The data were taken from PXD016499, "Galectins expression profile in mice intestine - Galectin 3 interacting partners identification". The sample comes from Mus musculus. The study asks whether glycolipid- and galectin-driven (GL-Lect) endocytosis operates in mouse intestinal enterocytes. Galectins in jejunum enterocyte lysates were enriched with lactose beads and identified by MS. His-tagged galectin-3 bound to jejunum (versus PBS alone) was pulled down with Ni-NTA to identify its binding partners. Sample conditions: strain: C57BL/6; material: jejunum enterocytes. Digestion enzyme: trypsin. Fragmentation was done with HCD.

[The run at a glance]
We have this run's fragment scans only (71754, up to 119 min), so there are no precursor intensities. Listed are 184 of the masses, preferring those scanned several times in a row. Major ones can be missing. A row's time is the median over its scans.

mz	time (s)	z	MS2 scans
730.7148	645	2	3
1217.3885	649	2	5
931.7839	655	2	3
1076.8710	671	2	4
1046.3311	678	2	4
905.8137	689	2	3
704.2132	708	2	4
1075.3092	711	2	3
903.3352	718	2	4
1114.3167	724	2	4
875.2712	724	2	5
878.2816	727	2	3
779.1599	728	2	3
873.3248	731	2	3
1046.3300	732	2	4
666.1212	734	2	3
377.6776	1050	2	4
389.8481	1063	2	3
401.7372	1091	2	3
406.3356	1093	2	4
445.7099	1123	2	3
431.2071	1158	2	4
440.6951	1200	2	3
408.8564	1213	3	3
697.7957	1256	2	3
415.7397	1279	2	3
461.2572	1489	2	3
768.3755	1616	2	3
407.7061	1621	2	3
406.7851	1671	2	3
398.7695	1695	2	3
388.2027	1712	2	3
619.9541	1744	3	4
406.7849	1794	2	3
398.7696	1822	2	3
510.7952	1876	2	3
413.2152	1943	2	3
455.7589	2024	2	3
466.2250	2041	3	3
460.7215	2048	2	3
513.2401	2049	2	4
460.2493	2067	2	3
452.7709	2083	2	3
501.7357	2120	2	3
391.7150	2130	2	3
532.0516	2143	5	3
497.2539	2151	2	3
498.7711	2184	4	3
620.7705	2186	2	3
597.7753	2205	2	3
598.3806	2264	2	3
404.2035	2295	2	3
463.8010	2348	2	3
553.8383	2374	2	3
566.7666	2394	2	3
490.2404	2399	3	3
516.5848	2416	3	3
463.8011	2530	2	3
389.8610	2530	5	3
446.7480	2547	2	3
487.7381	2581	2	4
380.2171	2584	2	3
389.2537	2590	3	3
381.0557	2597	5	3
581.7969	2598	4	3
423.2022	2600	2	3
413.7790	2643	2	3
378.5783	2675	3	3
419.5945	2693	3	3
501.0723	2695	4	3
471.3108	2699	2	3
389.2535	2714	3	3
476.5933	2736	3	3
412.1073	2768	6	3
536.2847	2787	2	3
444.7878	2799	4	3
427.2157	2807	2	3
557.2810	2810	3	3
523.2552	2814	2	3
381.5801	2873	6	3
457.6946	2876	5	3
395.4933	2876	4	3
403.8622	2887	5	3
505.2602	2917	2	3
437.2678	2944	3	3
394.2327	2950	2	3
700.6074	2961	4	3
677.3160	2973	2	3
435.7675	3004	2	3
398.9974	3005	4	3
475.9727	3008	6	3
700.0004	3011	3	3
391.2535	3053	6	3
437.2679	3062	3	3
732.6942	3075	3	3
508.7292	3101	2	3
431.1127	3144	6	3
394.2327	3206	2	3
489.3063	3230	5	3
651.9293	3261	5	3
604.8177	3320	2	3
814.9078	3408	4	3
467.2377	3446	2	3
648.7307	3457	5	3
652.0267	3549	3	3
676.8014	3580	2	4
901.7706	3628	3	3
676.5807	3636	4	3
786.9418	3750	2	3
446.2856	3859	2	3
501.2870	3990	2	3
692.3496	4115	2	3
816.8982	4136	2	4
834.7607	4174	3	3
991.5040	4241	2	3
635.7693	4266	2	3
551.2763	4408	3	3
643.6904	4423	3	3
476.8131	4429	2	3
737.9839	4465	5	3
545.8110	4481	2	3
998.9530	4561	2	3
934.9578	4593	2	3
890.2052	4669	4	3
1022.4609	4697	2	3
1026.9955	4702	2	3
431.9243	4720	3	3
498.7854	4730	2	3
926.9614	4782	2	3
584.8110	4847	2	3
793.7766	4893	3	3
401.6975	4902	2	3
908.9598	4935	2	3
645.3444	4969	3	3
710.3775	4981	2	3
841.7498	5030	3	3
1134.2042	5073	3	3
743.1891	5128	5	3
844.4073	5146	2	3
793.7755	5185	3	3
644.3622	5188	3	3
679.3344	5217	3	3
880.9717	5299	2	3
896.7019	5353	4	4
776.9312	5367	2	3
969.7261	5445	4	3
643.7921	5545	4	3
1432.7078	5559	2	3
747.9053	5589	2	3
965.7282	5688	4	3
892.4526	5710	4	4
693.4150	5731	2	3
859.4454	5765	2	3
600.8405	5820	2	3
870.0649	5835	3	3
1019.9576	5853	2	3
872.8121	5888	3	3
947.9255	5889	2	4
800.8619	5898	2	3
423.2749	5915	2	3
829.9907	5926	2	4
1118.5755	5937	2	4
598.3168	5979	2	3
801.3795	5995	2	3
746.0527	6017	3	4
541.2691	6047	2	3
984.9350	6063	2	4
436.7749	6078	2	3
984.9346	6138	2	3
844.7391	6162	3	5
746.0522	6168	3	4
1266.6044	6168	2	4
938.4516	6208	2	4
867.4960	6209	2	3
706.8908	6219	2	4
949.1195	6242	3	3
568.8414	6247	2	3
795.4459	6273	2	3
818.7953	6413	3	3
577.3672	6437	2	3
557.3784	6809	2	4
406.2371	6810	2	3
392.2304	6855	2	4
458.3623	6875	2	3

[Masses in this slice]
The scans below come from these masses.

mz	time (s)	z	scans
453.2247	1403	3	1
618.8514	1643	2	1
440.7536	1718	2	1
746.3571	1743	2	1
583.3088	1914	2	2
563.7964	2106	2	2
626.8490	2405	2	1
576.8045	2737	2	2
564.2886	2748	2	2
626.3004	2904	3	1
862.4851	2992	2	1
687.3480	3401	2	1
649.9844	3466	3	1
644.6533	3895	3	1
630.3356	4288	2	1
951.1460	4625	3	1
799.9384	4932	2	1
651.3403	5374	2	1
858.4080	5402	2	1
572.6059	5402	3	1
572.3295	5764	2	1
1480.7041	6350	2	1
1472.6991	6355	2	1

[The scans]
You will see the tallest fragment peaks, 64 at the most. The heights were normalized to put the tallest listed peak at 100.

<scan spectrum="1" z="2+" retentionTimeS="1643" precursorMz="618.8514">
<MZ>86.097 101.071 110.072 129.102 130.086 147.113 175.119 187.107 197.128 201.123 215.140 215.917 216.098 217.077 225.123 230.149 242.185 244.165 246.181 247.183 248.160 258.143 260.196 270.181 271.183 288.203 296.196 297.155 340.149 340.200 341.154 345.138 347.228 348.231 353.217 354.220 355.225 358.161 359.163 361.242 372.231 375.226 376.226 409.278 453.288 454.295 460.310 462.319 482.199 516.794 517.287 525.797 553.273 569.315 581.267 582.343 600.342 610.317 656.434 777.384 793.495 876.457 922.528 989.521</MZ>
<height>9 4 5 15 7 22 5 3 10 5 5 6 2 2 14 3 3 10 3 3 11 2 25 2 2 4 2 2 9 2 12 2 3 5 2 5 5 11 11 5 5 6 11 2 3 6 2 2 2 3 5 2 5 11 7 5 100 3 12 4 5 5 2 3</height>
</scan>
Peak assignments: y1 +K at 147.113 | y2 +T at 248.160 | y3 +L at 361.242 | y4 +V at 460.310 | y6 +PV at 656.434 | y7 +H at 793.495 | y8 +E at 922.528 | y9++ +Q at 525.797 | y10++ +S at 569.315 | b2 +VS at 187.107 | b5 +QEH at 581.267 | b7 +PV at 777.384 | b8 +V at 876.457 | y1-H2O at 129.102 | y1-NH3 at 130.086 | y2-H2O at 230.149 | y9-H2O++ at 516.794 | y9-NH3++ at 517.287 | b3-H2O at 297.155 | a5 at 553.273 | int. PVV at 296.196 | int. SQE at 345.138 | int. PVVL at 409.278 | int. SQEH at 482.199 | L/I immonium at 86.097 | Q immonium at 101.071 | H immonium at 110.072
Best match: VSQEHPVVLTK
Match probability: 99%

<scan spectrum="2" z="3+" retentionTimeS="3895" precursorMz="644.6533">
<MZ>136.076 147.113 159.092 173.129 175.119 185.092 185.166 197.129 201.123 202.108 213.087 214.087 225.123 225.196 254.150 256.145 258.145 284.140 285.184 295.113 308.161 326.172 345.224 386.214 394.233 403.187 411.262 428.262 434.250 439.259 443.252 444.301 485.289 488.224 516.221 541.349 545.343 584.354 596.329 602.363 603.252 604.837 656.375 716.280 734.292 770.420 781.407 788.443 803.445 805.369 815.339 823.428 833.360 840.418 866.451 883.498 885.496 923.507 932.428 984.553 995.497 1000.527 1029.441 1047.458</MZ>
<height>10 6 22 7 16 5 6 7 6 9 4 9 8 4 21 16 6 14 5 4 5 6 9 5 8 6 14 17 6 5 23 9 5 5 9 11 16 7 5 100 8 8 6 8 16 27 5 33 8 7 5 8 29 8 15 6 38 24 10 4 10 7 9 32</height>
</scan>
Peak assignments: y1 +R at 175.119 | y3 +VA at 345.224 | y5 +TV at 545.343 | y6 +G at 602.363 | y7 +W at 788.443 | y8 +P at 885.496 | y8++ at 443.252 | y9 +D at 1000.527 | b5 at 516.221 | b6 +S at 603.252 | b7 +M at 734.292 | b8 +V at 833.360 | b9 +V at 932.428 | b10 +D at 1047.458 | y6-H2O at 584.354 | y7-NH3++ at 386.214 | y8-H2O++ at 434.250 | b7-H2O at 716.280 | b10-H2O at 1029.441 | a5 at 488.224 | a8 at 805.369 | int. TV-CO at 173.129 | int. DP-CO at 185.092 | int. TV at 201.123 | int. DP at 213.087 | int. PW-CO at 256.145 | int. GTV at 258.145 | int. PW at 284.140 | Y immonium at 136.076 | W immonium at 159.092
Best match: ASYGHSMVVDPWGTVVAR
Match probability: 99%

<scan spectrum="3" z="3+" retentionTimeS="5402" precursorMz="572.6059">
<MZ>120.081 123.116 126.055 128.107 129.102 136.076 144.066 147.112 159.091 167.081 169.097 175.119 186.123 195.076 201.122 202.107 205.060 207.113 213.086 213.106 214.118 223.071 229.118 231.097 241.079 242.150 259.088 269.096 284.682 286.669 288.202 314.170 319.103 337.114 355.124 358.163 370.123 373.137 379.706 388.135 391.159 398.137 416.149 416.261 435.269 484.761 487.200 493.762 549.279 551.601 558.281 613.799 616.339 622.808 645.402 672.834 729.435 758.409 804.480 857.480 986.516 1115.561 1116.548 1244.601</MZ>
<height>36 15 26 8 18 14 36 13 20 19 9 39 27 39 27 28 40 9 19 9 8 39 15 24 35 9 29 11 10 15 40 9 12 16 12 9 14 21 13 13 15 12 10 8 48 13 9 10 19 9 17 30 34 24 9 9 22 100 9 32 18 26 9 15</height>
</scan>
Peak assignments: y1 +R at 175.119 | y2 +L at 288.202 | y3 +F at 435.269 | y4++ +H at 286.669 | y5 +W at 758.409 | y5++ at 379.706 | y6 +V at 857.480 | y7 +E at 986.516 | y7++ at 493.762 | y8 +E at 1115.561 | y8++ at 558.281 | y9 +E at 1244.601 | y9++ at 622.808 | b2 +[+42.0106]-ES at 259.088 | b3 +N at 373.137 | y7-H2O++ at 484.761 | y8-H2O++ at 549.279 | y9-H2O++ at 613.799 | b2-H2O at 241.079 | b3-H2O at 355.124 | a1 at 144.066 | a2 at 231.097 | int. NV-CO at 186.123 | int. VE-CO at 201.122 | int. NV at 214.118 | int. VE at 229.118 | int. EEE-H2O at 370.123 | int. EEE at 388.135 | int. VEEE at 487.200 | F immonium at 120.081 | W immonium at 159.091
Best match: [+42.0106]-ESNVEEEVWHFLR
Match probability: 85%
Alternatives: another sequence or form (15%)

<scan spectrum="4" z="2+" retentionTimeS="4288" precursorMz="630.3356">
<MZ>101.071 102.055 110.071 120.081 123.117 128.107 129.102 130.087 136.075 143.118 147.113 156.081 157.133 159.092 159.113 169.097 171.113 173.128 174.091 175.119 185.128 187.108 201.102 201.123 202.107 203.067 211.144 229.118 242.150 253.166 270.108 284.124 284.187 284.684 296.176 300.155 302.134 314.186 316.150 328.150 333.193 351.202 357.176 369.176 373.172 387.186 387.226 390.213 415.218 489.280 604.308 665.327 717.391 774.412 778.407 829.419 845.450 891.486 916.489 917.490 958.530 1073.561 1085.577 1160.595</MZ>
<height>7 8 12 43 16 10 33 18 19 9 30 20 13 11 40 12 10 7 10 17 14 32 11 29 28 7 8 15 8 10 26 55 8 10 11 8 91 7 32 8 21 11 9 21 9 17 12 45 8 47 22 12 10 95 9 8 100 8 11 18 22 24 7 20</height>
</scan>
Peak assignments: y1 +K at 147.113 | y2 +W at 333.193 | y3 +G at 390.213 | y4 +V at 489.280 | y5 +D at 604.308 | y6 +L at 717.391 | y7 +G at 774.412 | y8 +A at 845.450 | y9 +L at 958.530 | y10 +D at 1073.561 | y11 +S at 1160.595 | b2 +VS at 187.108 | b3 +D at 302.134 | b4 +L at 415.218 | y1-H2O at 129.102 | y1-NH3 at 130.087 | b2-H2O at 169.097 | b3-H2O at 284.124 | a2 at 159.113 | a4 at 387.226 | int. GL-CO at 143.118 | int. LA-CO at 157.133 | int. GL at 171.113 | int. LA at 185.128 | int. DL-CO at 201.123 | int. SD at 203.067 | int. DL at 229.118 | int. LAG at 242.150 | int. DLA at 300.155 | int. SDL at 316.150 | int. DLAG at 357.176 | int. SDLA at 387.186 | W immonium at 159.092
Best match: VSDLAGLDVGWK
Match probability: 99%

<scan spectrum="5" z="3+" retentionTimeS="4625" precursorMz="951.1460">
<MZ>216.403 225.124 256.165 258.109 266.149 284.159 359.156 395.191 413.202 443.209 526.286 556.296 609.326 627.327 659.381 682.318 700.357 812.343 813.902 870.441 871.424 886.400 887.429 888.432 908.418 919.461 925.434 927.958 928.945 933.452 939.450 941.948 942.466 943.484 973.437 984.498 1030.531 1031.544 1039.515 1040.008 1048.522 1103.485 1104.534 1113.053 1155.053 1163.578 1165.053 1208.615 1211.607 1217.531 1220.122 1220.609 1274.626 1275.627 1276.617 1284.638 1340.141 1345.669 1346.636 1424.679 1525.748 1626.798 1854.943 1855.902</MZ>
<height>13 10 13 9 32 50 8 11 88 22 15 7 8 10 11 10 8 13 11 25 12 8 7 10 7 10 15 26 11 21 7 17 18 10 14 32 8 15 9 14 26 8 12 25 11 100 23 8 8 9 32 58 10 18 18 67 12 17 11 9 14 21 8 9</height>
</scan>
Peak assignments: y4++ at 266.149 | y5 +K at 659.381 | y9 at 1208.615 | y11 +SE at 1424.679 | y12 +T at 1525.748 | y13 +T at 1626.798 | y13++ at 813.902 | y14++ +I at 870.441 | y15++ +D at 927.958 | y16++ +L at 984.498 | y17++ +Q at 1048.522 | y18++ +E at 1113.053 | y19++ +T at 1163.578 | y20++ +I at 1220.122 | y21++ +E at 1284.638 | b2 +[+42.0106]-IQ at 284.159 | b3 +E at 413.202 | b4 +I at 526.286 | b5 +T at 627.327 | b21++ at 1274.626 | y17-H2O++ at 1039.515 | y17-NH3++ at 1040.008 | y18-NH3++ at 1104.534 | y19-NH3++ at 1155.053 | y20-NH3++ at 1211.607 | y21-H2O++ at 1275.627 | y22-NH3++ at 1340.141 | b3-H2O at 395.191 | b5-H2O at 609.326 | a2 at 256.165 | int. QE at 258.109 | int. TEQ at 359.156
Best match: [+42.0106]-IQEITEQLDITTSEYEKEKLNER
Match probability: 80%
Alternatives: another sequence or form (20%)

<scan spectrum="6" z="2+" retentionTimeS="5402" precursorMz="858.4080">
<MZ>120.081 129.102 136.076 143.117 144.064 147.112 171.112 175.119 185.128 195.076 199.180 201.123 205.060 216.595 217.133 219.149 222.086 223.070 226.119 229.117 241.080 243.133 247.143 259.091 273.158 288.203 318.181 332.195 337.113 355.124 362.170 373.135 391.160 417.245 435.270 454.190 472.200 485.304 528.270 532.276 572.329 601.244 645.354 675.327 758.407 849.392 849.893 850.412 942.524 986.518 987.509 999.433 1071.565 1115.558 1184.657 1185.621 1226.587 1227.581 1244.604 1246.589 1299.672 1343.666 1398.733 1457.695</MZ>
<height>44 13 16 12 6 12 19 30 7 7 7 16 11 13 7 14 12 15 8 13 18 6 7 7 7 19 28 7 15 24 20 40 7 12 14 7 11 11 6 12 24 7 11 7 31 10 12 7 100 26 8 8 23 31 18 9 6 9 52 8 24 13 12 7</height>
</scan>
Same neutral mass as scan 3, at another charge and at about the same time. Recurring here: scan 3's b3, y1, y2, y3, y5, y7, y8 and y9.
Peak assignments: y1 +R at 175.119 | y2 +L at 288.203 | y3 +F at 435.270 | y4 +H at 572.329 | y5 +W at 758.407 | y7 +EV at 986.518 | y8 +E at 1115.558 | y9 +E at 1244.604 | y10 +V at 1343.666 | b2 +[+42.0106]-ES at 259.091 | b3 +N at 373.135 | b4 +V at 472.200 | b5 +E at 601.244 | y9-H2O at 1226.587 | y9-NH3 at 1227.581 | b2-H2O at 241.080 | b3-H2O at 355.124 | b4-H2O at 454.190 | a1 at 144.064 | precursor-H2O++ at 849.392 | precursor-NH3++ at 849.893 | int. VE-CO at 201.123 | int. VE at 229.117 | F immonium at 120.081
Best match: [+42.0106]-ESNVEEEVWHFLR
Match probability: 85%
Alternatives: another sequence or form (15%)

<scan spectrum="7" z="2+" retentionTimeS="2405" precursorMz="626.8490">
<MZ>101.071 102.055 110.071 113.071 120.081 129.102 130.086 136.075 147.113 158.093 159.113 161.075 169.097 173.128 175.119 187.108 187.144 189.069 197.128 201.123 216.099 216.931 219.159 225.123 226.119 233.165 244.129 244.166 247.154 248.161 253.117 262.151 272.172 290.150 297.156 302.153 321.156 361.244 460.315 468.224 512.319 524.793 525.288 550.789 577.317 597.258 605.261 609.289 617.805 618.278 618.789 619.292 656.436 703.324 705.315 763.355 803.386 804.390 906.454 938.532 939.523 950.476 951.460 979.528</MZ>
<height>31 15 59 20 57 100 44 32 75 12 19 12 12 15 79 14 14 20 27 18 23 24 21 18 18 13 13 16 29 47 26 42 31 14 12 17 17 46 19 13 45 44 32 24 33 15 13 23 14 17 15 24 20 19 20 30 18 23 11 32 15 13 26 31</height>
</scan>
Compared with scan 1, the neutral mass is about 16.00 Da heavier. Recurring here: scan 1's b2, y1, y2, y3, y4 and y6. Shifted by that mass, divided by the ion's charge: that scan's b5 to 597.258, y8 to 938.532, y10++ to 577.317.
Peak assignments: y1 +K at 147.113 | y2 +T at 248.161 | y3 +L at 361.244 | y4 +V at 460.315 | y6 +PV at 656.436 | y8 +EH[+15.9949] at 938.532 | y10++ +SQ at 577.317 | b2 +VS at 187.108 | b5 +QEH[+15.9949] at 597.258 | y1-H2O at 129.102 | y1-NH3 at 130.086 | y9-H2O++ at 524.793 | y9-NH3++ at 525.288 | b2-H2O at 169.097 | b3-H2O at 297.156 | a2 at 159.113 | Q immonium at 101.071 | E immonium at 102.055 | H immonium at 110.071
Best match: VSQEH[+15.9949]PVVLTK
Match probability: 75%
Alternatives: another sequence or form (25%)

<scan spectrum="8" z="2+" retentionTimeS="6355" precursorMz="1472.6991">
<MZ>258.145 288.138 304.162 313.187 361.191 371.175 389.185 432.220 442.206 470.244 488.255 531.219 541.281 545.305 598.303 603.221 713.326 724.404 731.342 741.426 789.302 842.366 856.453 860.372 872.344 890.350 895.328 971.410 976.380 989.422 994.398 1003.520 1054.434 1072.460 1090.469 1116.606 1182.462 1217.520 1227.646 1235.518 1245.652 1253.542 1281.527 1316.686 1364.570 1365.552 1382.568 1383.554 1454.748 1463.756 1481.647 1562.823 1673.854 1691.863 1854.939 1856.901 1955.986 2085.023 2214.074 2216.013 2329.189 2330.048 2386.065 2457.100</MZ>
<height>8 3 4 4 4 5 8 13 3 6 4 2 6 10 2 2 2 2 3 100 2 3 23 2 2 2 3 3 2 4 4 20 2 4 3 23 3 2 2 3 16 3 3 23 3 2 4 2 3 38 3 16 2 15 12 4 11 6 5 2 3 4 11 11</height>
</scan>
Peak assignments: y2 +ER at 304.162 | y3 +Q at 432.220 | y4 +I at 545.305 | y6 +PV at 741.426 | y7 +D at 856.453 | y8 +F at 1003.520 | y9 +L at 1116.606 | y10 +E at 1245.652 | y11 +A at 1316.686 | y12 +F at 1463.756 | y13 +V at 1562.823 | y14 +E at 1691.863 | y15 +Y at 1854.939 | y16 +T at 1955.986 | y17 +E at 2085.023 | y18 +E at 2214.074 | b3 +TVG at 258.145 | b4 +M at 389.185 | b5 +V at 488.255 | b8 +AGD at 731.342 | b10 +EE at 989.422 | b11 +T at 1090.469 | b12 +Y at 1253.542 | b13 +E at 1382.568 | b14 +V at 1481.647 | y6-NH3 at 724.404 | y10-H2O at 1227.646 | y14-H2O at 1673.854 | b4-H2O at 371.175 | b5-H2O at 470.244 | b6-H2O at 541.281 | b7-H2O at 598.303 | b8-H2O at 713.326 | b9-H2O at 842.366 | b10-H2O at 971.410 | b11-H2O at 1072.460 | b12-H2O at 1235.518 | b13-H2O at 1364.570 | a4 at 361.191 | int. VGM at 288.138
Best match: TVGMVAGDEETYEVFAELFDPVIQER
Match probability: 99%

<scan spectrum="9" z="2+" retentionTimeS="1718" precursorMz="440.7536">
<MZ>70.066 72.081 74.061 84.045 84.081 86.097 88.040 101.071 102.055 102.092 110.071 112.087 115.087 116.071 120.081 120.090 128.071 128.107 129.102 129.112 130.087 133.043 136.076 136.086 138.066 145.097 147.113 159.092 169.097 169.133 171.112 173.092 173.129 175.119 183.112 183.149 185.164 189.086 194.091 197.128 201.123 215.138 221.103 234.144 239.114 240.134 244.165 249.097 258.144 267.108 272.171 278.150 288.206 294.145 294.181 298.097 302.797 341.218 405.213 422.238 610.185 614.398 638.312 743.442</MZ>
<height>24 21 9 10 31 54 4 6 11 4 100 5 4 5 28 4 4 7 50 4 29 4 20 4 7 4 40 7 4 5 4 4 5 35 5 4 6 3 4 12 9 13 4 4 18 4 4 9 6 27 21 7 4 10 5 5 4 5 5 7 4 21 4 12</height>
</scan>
Peak assignments: y1 +R at 175.119 | y2 +I at 288.206 | y5 +LVN at 614.398 | y6 +E at 743.442 | b2 +HE at 267.108 | b4++ +LV at 240.134 | b2-H2O at 249.097 | a2 at 239.114 | V immonium at 72.081 | E-H2O immonium at 84.045 | L/I immonium at 86.097 | E immonium at 102.055 | H immonium at 110.071 | R-NH3 immonium at 112.087 | R immonium at 129.112
Best match: HELVNIR
Match probability: 95%

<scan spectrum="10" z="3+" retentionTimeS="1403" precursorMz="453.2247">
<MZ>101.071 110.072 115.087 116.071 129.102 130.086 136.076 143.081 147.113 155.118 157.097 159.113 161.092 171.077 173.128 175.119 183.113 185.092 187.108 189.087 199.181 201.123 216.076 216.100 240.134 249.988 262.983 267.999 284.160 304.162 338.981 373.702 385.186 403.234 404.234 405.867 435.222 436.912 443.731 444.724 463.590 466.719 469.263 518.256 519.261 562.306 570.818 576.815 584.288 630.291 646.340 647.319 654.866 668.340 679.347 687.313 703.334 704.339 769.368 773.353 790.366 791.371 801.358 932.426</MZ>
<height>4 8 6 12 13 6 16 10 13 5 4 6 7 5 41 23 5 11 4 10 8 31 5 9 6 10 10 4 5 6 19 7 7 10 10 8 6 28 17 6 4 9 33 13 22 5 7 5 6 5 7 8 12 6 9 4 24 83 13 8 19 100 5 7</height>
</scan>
Peak assignments: y1 +R at 175.119 | y6 at 584.288 | y9 +GGA at 769.368 | y9++ at 385.186 | y10 +Y at 932.426 | y10++ at 466.719 | y13+++ +PSV at 405.867 | b2 +AA at 143.081 | b3 +P at 240.134 | b8 at 703.334 | a2 at 115.087 | H immonium at 110.072 | Y immonium at 136.076
Best match: AAPSVYGGAGGHGTR
Match probability: 99%

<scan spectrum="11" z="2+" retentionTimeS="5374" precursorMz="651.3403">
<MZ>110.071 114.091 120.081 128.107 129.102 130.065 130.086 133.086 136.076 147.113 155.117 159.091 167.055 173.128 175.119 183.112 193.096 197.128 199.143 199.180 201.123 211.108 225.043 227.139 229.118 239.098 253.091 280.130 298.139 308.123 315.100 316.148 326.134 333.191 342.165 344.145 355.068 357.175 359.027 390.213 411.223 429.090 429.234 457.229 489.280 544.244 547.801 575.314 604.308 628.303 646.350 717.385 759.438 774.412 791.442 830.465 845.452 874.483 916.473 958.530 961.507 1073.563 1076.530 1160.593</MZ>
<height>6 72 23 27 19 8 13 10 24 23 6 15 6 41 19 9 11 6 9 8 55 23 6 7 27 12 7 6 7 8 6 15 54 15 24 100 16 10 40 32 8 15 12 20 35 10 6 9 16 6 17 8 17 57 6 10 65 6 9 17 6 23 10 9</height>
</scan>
Relative to scan 4, this peptide measures about 42.01 Da heavier. The peaks in common include scan 4's y4, y5, y6, y7, y8, y9, y10 and y11. Shifted by that mass: scan 4's b2 to 229.118, b3 to 344.145, b4 to 457.229.
Peak assignments: y1 +K at 147.113 | y2 +W at 333.191 | y3 +G at 390.213 | y4 +V at 489.280 | y5 +D at 604.308 | y6 +L at 717.385 | y7 +G at 774.412 | y8 +A at 845.452 | y9 +L at 958.530 | y10 +D at 1073.563 | y11 +S at 1160.593 | b2 +[+42.0106]-VS at 229.118 | b3 +D at 344.145 | b4 +L at 457.229 | y1-H2O at 129.102 | y1-NH3 at 130.086 | b2-H2O at 211.108 | b3-H2O at 326.134 | a1 at 114.091 | a2 at 201.123 | a3 at 316.148 | a4 at 429.234 | int. DLAG at 357.175 | W immonium at 159.091
Best match: [+42.0106]-VSDLAGLDVGWK
Match probability: 90%

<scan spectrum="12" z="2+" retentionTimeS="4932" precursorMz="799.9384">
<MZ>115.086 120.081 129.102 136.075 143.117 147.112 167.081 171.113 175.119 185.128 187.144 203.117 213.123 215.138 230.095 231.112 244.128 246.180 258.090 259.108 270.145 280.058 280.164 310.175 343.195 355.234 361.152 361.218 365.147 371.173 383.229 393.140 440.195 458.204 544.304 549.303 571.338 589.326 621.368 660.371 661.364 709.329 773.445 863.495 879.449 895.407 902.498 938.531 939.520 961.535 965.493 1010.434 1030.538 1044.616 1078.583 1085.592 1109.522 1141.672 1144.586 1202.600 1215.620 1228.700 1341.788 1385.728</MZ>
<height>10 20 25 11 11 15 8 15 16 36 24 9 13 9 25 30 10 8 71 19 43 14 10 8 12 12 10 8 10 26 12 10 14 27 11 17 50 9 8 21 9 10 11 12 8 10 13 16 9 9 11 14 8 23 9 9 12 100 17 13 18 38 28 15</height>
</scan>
Peak assignments: y1 +R at 175.119 | y5 at 621.368 | y9 at 1044.616 | y10 +P at 1141.672 | y10++ at 571.338 | y11 +S at 1228.700 | y12 +L at 1341.788 | b2 +PC[+57.0215] at 258.090 | b3 +L at 371.173 | b4 +S at 458.204 | b4-H2O at 440.195 | a2 at 230.095 | int. C[+57.0215]LS at 361.152 | Y immonium at 136.075
Best match: PC[+57.0215]LSPPNIVYIGLR
Match probability: 99%

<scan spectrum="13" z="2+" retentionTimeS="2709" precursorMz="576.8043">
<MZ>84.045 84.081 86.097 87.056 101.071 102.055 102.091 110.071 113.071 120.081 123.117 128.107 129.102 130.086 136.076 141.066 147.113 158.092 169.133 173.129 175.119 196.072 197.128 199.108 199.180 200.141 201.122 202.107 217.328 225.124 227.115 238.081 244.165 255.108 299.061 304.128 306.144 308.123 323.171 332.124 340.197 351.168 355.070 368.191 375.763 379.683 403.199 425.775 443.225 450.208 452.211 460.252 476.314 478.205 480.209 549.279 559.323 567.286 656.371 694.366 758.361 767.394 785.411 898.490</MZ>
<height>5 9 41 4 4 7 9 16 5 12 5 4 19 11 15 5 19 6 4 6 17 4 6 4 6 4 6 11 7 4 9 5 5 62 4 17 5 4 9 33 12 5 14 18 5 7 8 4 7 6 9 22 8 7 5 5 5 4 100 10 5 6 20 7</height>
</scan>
Peak assignments: y1 +R at 175.119 | y4 +PST at 460.252 | y5 +V at 559.323 | y6 +P at 656.371 | y7 +E at 785.411 | y8 +L at 898.490 | b1 +[+26.0157]-N at 141.066 | b2 +N at 255.108 | b3 +L at 368.191 | y1-NH3 at 158.092 | y4-NH3 at 443.225 | y7-H2O at 767.394 | b2-NH3 at 238.081 | b3-NH3 at 351.168 | b4-NH3 at 480.209 | a1 at 113.071 | a2 at 227.115 | a3 at 340.197 | int. PV-CO at 169.133 | int. PV at 197.128 | E-H2O immonium at 84.045 | L/I immonium at 86.097 | N immonium at 87.056 | E immonium at 102.055
Best match: [+26.0157]-NNLEPVPSTR
Match probability: 75%
Alternatives: another sequence or form (25%)

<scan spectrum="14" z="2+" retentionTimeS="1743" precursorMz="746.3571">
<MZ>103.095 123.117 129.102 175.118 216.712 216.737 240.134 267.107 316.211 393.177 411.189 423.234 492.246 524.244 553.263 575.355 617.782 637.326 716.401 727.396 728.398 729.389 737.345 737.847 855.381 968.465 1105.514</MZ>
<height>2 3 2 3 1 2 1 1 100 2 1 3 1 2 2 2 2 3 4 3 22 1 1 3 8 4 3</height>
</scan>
Peak assignments: y1 +R at 175.118 | y3 +FT at 423.234 | y7 at 855.381 | y8 +L at 968.465 | y9 +H at 1105.514 | y9++ at 553.263 | y10++ +E at 617.782 | b4 at 524.244 | b5 +L at 637.326 | b2-H2O at 240.134 | precursor-H2O++ at 737.345 | precursor-NH3++ at 737.847
Best match: KEEHLSTEDFTR
Match probability: 99%

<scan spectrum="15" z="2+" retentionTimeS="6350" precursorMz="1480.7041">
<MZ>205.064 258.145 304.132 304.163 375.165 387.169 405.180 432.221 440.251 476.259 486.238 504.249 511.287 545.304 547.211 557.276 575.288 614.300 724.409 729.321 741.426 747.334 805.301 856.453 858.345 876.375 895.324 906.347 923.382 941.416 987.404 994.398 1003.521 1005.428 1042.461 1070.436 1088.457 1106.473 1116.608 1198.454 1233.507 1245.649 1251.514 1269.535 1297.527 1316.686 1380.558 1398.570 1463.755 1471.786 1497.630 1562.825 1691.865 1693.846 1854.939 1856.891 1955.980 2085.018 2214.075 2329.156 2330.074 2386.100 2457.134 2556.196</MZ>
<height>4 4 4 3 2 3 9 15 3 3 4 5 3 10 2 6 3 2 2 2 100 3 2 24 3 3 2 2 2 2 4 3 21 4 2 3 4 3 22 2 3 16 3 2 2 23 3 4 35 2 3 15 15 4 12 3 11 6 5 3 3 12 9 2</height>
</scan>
Compared with scan 8, this peptide measures about 16.01 Da heavier. Recurring here: that scan's y11, y12, y13, y14, y15, y16, y17 and y18. Shifted by that mass: scan 8's b10 to 1005.428, b11 to 1106.473, b12 to 1269.535, b13 to 1398.570, b14 to 1497.630.
Peak assignments: y2 +ER at 304.163 | y3 +Q at 432.221 | y4 +I at 545.304 | y6 +PV at 741.426 | y7 +D at 856.453 | y8 +F at 1003.521 | y9 +L at 1116.608 | y10 +E at 1245.649 | y11 +A at 1316.686 | y12 +F at 1463.755 | y13 +V at 1562.825 | y14 +E at 1691.865 | y15 +Y at 1854.939 | y16 +T at 1955.980 | y17 +E at 2085.018 | y18 +E at 2214.075 | y20 +GD at 2386.100 | y21 +A at 2457.134 | y22 +V at 2556.196 | b3 +TVG at 258.145 | b4 +M[+15.9949] at 405.180 | b5 +V at 504.249 | b6 +A at 575.288 | b8 +GD at 747.334 | b9 +E at 876.375 | b10 +E at 1005.428 | b11 +T at 1106.473 | b12 +Y at 1269.535 | b13 +E at 1398.570 | b14 +V at 1497.630 | b4-H2O at 387.169 | b5-CH4SO at 440.251 | b5-H2O at 486.238 | b6-CH4SO at 511.287 | b6-H2O at 557.276 | b7-H2O at 614.300 | b8-H2O at 729.321 | b10-CH4SO at 941.416 | b10-H2O at 987.404 | b11-H2O at 1088.457 | b12-H2O at 1251.514 | b13-H2O at 1380.558 | int. GM[+15.9949] at 205.064 | int. VGM[+15.9949] at 304.132
Best match: TVGM[+15.9949]VAGDEETYEVFAELFDPVIQER
Match probability: 99%

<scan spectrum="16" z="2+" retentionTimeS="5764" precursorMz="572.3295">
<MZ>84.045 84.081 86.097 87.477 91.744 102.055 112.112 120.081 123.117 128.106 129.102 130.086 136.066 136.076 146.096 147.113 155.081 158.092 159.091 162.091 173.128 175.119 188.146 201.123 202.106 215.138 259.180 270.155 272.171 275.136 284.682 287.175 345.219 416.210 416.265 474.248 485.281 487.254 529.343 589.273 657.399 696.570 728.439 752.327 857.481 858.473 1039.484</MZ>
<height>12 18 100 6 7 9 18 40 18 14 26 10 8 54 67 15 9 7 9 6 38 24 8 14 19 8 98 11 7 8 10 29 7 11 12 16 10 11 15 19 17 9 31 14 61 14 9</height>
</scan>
Peak assignments: y1 +R at 175.119 | y3 +GL at 345.219 | y4 +A at 416.265 | y5 +I at 529.343 | y6 +Q at 657.399 | y7 +A at 728.439 | y8 +E at 857.481 | b2 +[+26.0157]-IF at 287.175 | b3 +E at 416.210 | b4 +A at 487.254 | y1-NH3 at 158.092 | a1 at 112.112 | a2 at 259.180 | E-H2O immonium at 84.045 | L/I immonium at 86.097 | E immonium at 102.055 | F immonium at 120.081
Best match: [+26.0157]-IFEAQIAGLR
Match probability: 85%
Alternatives: another sequence or form (15%)

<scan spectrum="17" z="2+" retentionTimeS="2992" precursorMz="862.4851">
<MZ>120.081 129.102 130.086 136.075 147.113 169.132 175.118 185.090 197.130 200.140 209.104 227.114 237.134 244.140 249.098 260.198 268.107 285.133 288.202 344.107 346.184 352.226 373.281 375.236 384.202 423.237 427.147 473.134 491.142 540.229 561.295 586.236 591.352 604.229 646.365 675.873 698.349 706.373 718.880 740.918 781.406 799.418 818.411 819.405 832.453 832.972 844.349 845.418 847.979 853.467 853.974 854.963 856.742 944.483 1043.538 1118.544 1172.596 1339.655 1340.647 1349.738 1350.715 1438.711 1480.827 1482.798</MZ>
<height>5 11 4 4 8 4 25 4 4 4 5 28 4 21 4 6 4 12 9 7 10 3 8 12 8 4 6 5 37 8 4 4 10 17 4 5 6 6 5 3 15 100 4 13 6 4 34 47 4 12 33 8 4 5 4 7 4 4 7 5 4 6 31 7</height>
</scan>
Peak assignments: y1 +R at 175.118 | y2 +L at 288.202 | y3 +S at 375.236 | y5 +GE at 561.295 | y6 +H at 698.349 | y8 +FV at 944.483 | y13 at 1480.827 | y13++ at 740.918 | b2 +SR at 244.140 | b12 at 1349.738 | b13++ +S at 718.880 | b2-NH3 at 227.114 | b4-NH3 at 423.237 | precursor-H2O++ at 853.467 | precursor-NH3++ at 853.974 | int. FVH at 384.202 | F immonium at 120.081
Best match: SRPVLQVFVHGESLR
Match probability: 99%

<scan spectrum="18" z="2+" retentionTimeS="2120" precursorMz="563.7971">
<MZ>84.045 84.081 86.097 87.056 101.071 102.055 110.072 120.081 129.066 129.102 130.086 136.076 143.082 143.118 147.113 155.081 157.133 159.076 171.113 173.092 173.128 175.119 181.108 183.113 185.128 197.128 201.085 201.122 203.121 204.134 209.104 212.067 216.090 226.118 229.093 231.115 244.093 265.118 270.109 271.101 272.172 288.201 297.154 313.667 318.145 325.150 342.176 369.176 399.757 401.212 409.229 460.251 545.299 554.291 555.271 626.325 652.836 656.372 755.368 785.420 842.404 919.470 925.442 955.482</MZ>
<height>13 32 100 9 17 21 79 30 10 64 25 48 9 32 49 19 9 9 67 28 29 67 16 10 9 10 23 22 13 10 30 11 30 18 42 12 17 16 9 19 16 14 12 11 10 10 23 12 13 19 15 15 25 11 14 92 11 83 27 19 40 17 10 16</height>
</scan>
Peak assignments: y1 +R at 175.119 | y4 +PST at 460.251 | y6 +PV at 656.372 | y7 +E at 785.420 | b2 +NN at 229.093 | b3 +L at 342.176 | b2-NH3 at 212.067 | b3-NH3 at 325.150 | a1 at 87.056 | E-H2O immonium at 84.045 | L/I immonium at 86.097 | E immonium at 102.055
Best match: NNLEPVPSTR
Match probability: 98%

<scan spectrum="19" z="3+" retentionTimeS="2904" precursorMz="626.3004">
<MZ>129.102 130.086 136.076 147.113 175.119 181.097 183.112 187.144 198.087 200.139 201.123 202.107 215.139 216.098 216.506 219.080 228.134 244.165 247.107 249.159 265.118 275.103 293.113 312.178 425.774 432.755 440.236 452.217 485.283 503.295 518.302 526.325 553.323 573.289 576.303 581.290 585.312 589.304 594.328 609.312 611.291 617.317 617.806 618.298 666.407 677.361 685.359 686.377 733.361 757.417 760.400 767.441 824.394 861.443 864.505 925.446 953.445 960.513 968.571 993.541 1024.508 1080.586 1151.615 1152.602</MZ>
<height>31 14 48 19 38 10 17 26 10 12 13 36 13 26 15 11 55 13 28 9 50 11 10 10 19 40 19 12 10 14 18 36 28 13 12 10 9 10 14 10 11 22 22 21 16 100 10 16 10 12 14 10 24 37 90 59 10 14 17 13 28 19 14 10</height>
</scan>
Peak assignments: y1 +R at 175.119 | y2 +H at 312.178 | y3 +Q at 440.236 | y4 +L at 553.323 | y5 +L at 666.407 | y6 +T at 767.441 | y7 +P at 864.505 | y7++ at 432.755 | y8 +E at 993.541 | y9 +S at 1080.586 | y10 +A at 1151.615 | y10++ at 576.303 | y12++ +SM at 685.359 | b2 +EY at 293.113 | b2-H2O at 275.103 | a2 at 265.118 | Y immonium at 136.076
Best match: EYSQSMASEPTLLQHR
Match probability: 99%

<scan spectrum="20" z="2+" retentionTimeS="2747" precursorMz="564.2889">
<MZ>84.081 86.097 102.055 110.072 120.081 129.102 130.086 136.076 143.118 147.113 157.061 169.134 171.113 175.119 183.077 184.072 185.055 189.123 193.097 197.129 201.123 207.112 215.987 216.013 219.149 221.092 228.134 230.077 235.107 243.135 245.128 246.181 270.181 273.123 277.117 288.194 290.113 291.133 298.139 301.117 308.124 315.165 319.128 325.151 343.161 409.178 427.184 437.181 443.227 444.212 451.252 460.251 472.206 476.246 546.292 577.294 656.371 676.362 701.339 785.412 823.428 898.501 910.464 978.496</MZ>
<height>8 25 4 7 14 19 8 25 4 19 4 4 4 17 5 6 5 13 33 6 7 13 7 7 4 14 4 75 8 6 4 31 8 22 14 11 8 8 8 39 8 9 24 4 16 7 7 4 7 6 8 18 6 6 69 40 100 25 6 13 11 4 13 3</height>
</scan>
Compared with scan 18, this peptide measures about 0.98 Da heavier. Shared peaks include that scan's y1, y4, y6 and y7. Moved by the same mass: scan 18's b2 to 230.077, b3 to 343.161.
Peak assignments: y1 +R at 175.119 | y4 +PST at 460.251 | y6 +PV at 656.371 | y7 +E at 785.412 | y8 +L at 898.501 | b2 +NN[+0.9840] at 230.077 | b3 +L at 343.161 | b4 +E at 472.206 | y4-NH3 at 443.227 | b3-H2O at 325.151 | a3 at 315.165 | a4 at 444.212 | L/I immonium at 86.097 | E immonium at 102.055
Best match: NN[+0.9840]LEPVPSTR
Match probability: 60%
Alternatives: N[+0.9840]NLEPVPSTR (40%)
The fragments leave the site open.

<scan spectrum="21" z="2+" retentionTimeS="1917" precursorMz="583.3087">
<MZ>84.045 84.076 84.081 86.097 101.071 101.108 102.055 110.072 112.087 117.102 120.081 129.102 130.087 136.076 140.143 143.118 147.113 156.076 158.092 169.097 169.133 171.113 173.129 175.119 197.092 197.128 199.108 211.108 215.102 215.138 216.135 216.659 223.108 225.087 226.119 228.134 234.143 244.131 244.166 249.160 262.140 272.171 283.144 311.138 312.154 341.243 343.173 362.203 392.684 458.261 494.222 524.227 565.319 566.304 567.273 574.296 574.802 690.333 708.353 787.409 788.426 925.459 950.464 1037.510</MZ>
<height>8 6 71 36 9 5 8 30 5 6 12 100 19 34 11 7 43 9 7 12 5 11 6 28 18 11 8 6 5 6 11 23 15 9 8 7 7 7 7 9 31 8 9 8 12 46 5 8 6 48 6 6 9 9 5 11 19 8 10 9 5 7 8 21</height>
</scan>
Peak assignments: y1 +K at 147.113 | y2 +D at 262.140 | y4 +PV at 458.261 | y7 +DLT at 787.409 | y9 +SY at 1037.510 | b2 +KS at 216.135 | b4 +YD at 494.222 | b6 +LT at 708.353 | y1-H2O at 129.102 | y1-NH3 at 130.087 | y2-H2O at 244.131 | b2-NH3 at 199.108 | b6-H2O at 690.333 | a1 at 101.108 | precursor-H2O++ at 574.296 | precursor-NH3++ at 574.802 | int. PVD at 312.154 | K-NH3 immonium at 84.081 | L/I immonium at 86.097 | Y immonium at 136.076
Best match: KSYDLTPVDK
Match probability: 99%

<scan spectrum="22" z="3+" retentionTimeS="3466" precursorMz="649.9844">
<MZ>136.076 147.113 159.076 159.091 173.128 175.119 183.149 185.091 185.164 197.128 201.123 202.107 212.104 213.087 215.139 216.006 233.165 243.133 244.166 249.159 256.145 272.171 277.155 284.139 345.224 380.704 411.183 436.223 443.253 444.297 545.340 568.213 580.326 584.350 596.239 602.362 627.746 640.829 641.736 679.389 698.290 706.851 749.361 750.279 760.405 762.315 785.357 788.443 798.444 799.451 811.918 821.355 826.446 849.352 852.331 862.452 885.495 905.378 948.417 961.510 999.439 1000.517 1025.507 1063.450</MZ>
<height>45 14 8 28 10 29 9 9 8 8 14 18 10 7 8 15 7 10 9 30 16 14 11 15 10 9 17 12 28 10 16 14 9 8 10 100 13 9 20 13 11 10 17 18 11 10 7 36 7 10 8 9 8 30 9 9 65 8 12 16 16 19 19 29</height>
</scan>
Compared with scan 2, this peptide measures about 15.99 Da heavier. Recurring here: scan 2's y1, y3, y5, y6, y7, y8, y8++ and y9. Shifted by that mass: scan 2's b7 to 750.279, b8 to 849.352, b9 to 948.417, b10 to 1063.450.
Peak assignments: y1 +R at 175.119 | y3 +VA at 345.224 | y4 +V at 444.297 | y5 +T at 545.340 | y6 +G at 602.362 | y7 +W at 788.443 | y8 +P at 885.495 | y8++ at 443.253 | y9 +D at 1000.517 | b2 +AS at 159.076 | b7 at 750.279 | b8 +V at 849.352 | b9 +V at 948.417 | b10 +D at 1063.450 | y6-H2O at 584.350 | b8-CH4SO at 785.357 | a8 at 821.355 | int. TV-CO at 173.128 | int. DP-CO at 185.091 | int. TV at 201.123 | int. DP at 213.087 | int. PW-CO at 256.145 | int. PW at 284.139 | Y immonium at 136.076 | W immonium at 159.091
Best match: ASYGHSM[+15.9949]VVDPWGTVVAR
Match probability: 99%

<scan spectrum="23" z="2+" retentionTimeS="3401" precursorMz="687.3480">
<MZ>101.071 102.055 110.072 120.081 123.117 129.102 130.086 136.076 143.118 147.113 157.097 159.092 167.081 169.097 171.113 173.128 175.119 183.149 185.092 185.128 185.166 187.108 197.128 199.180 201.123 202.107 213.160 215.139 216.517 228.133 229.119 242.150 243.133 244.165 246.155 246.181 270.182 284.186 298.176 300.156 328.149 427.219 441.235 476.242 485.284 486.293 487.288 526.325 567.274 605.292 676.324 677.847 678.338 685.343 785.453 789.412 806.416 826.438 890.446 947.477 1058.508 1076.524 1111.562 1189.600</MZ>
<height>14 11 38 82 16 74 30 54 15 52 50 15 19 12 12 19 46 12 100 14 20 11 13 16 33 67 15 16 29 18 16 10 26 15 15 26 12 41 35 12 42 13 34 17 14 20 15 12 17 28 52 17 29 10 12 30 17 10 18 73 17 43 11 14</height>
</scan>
Peak assignments: y1 +R at 175.119 | y2 +A at 246.155 | y4 +TE at 476.242 | y5 +E at 605.292 | y6 +A at 676.324 | y7 +L at 789.412 | y8 +T at 890.446 | y9 +G at 947.477 | y10 +E at 1076.524 | y11 +L at 1189.600 | b2 +[+42.0106]-AA at 185.092 | b3 +L at 298.176 | b4 +E at 427.219 | y10-H2O at 1058.508 | b2-H2O at 167.081 | b6-H2O at 567.274 | a2 at 157.097 | a3 at 270.182 | precursor-H2O++ at 678.338 | int. LEG at 300.156 | E immonium at 102.055
Best match: [+42.0106]-AALEGTLAETEAR
Match probability: 85%
Alternatives: another sequence or form (15%)

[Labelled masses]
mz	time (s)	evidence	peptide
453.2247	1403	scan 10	AAPSVYGGAGGHGTR
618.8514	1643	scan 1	VSQEHPVVLTK
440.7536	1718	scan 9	HELVNIR
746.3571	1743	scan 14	KEEHLSTEDFTR
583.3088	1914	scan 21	KSYDLTPVDK
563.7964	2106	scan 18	NNLEPVPSTR
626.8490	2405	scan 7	VSQEH[+15.9949]PVVLTK (uncertain)
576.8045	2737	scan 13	[+26.0157]-NNLEPVPSTR (uncertain)
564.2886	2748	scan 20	NN[+0.9840]LEPVPSTR (site uncertain)
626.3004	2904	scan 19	EYSQSMASEPTLLQHR
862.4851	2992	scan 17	SRPVLQVFVHGESLR
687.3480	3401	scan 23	[+42.0106]-AALEGTLAETEAR
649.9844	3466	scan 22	ASYGHSM[+15.9949]VVDPWGTVVAR
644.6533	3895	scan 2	ASYGHSMVVDPWGTVVAR
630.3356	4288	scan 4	VSDLAGLDVGWK
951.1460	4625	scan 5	[+42.0106]-IQEITEQLDITTSEYEKEKLNER (uncertain)
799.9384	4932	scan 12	PC[+57.0215]LSPPNIVYIGLR
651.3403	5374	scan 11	[+42.0106]-VSDLAGLDVGWK
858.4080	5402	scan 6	[+42.0106]-ESNVEEEVWHFLR
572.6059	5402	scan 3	[+42.0106]-ESNVEEEVWHFLR
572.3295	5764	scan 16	[+26.0157]-IFEAQIAGLR
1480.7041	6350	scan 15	TVGM[+15.9949]VAGDEETYEVFAELFDPVIQER
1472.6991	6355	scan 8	TVGMVAGDEETYEVFAELFDPVIQER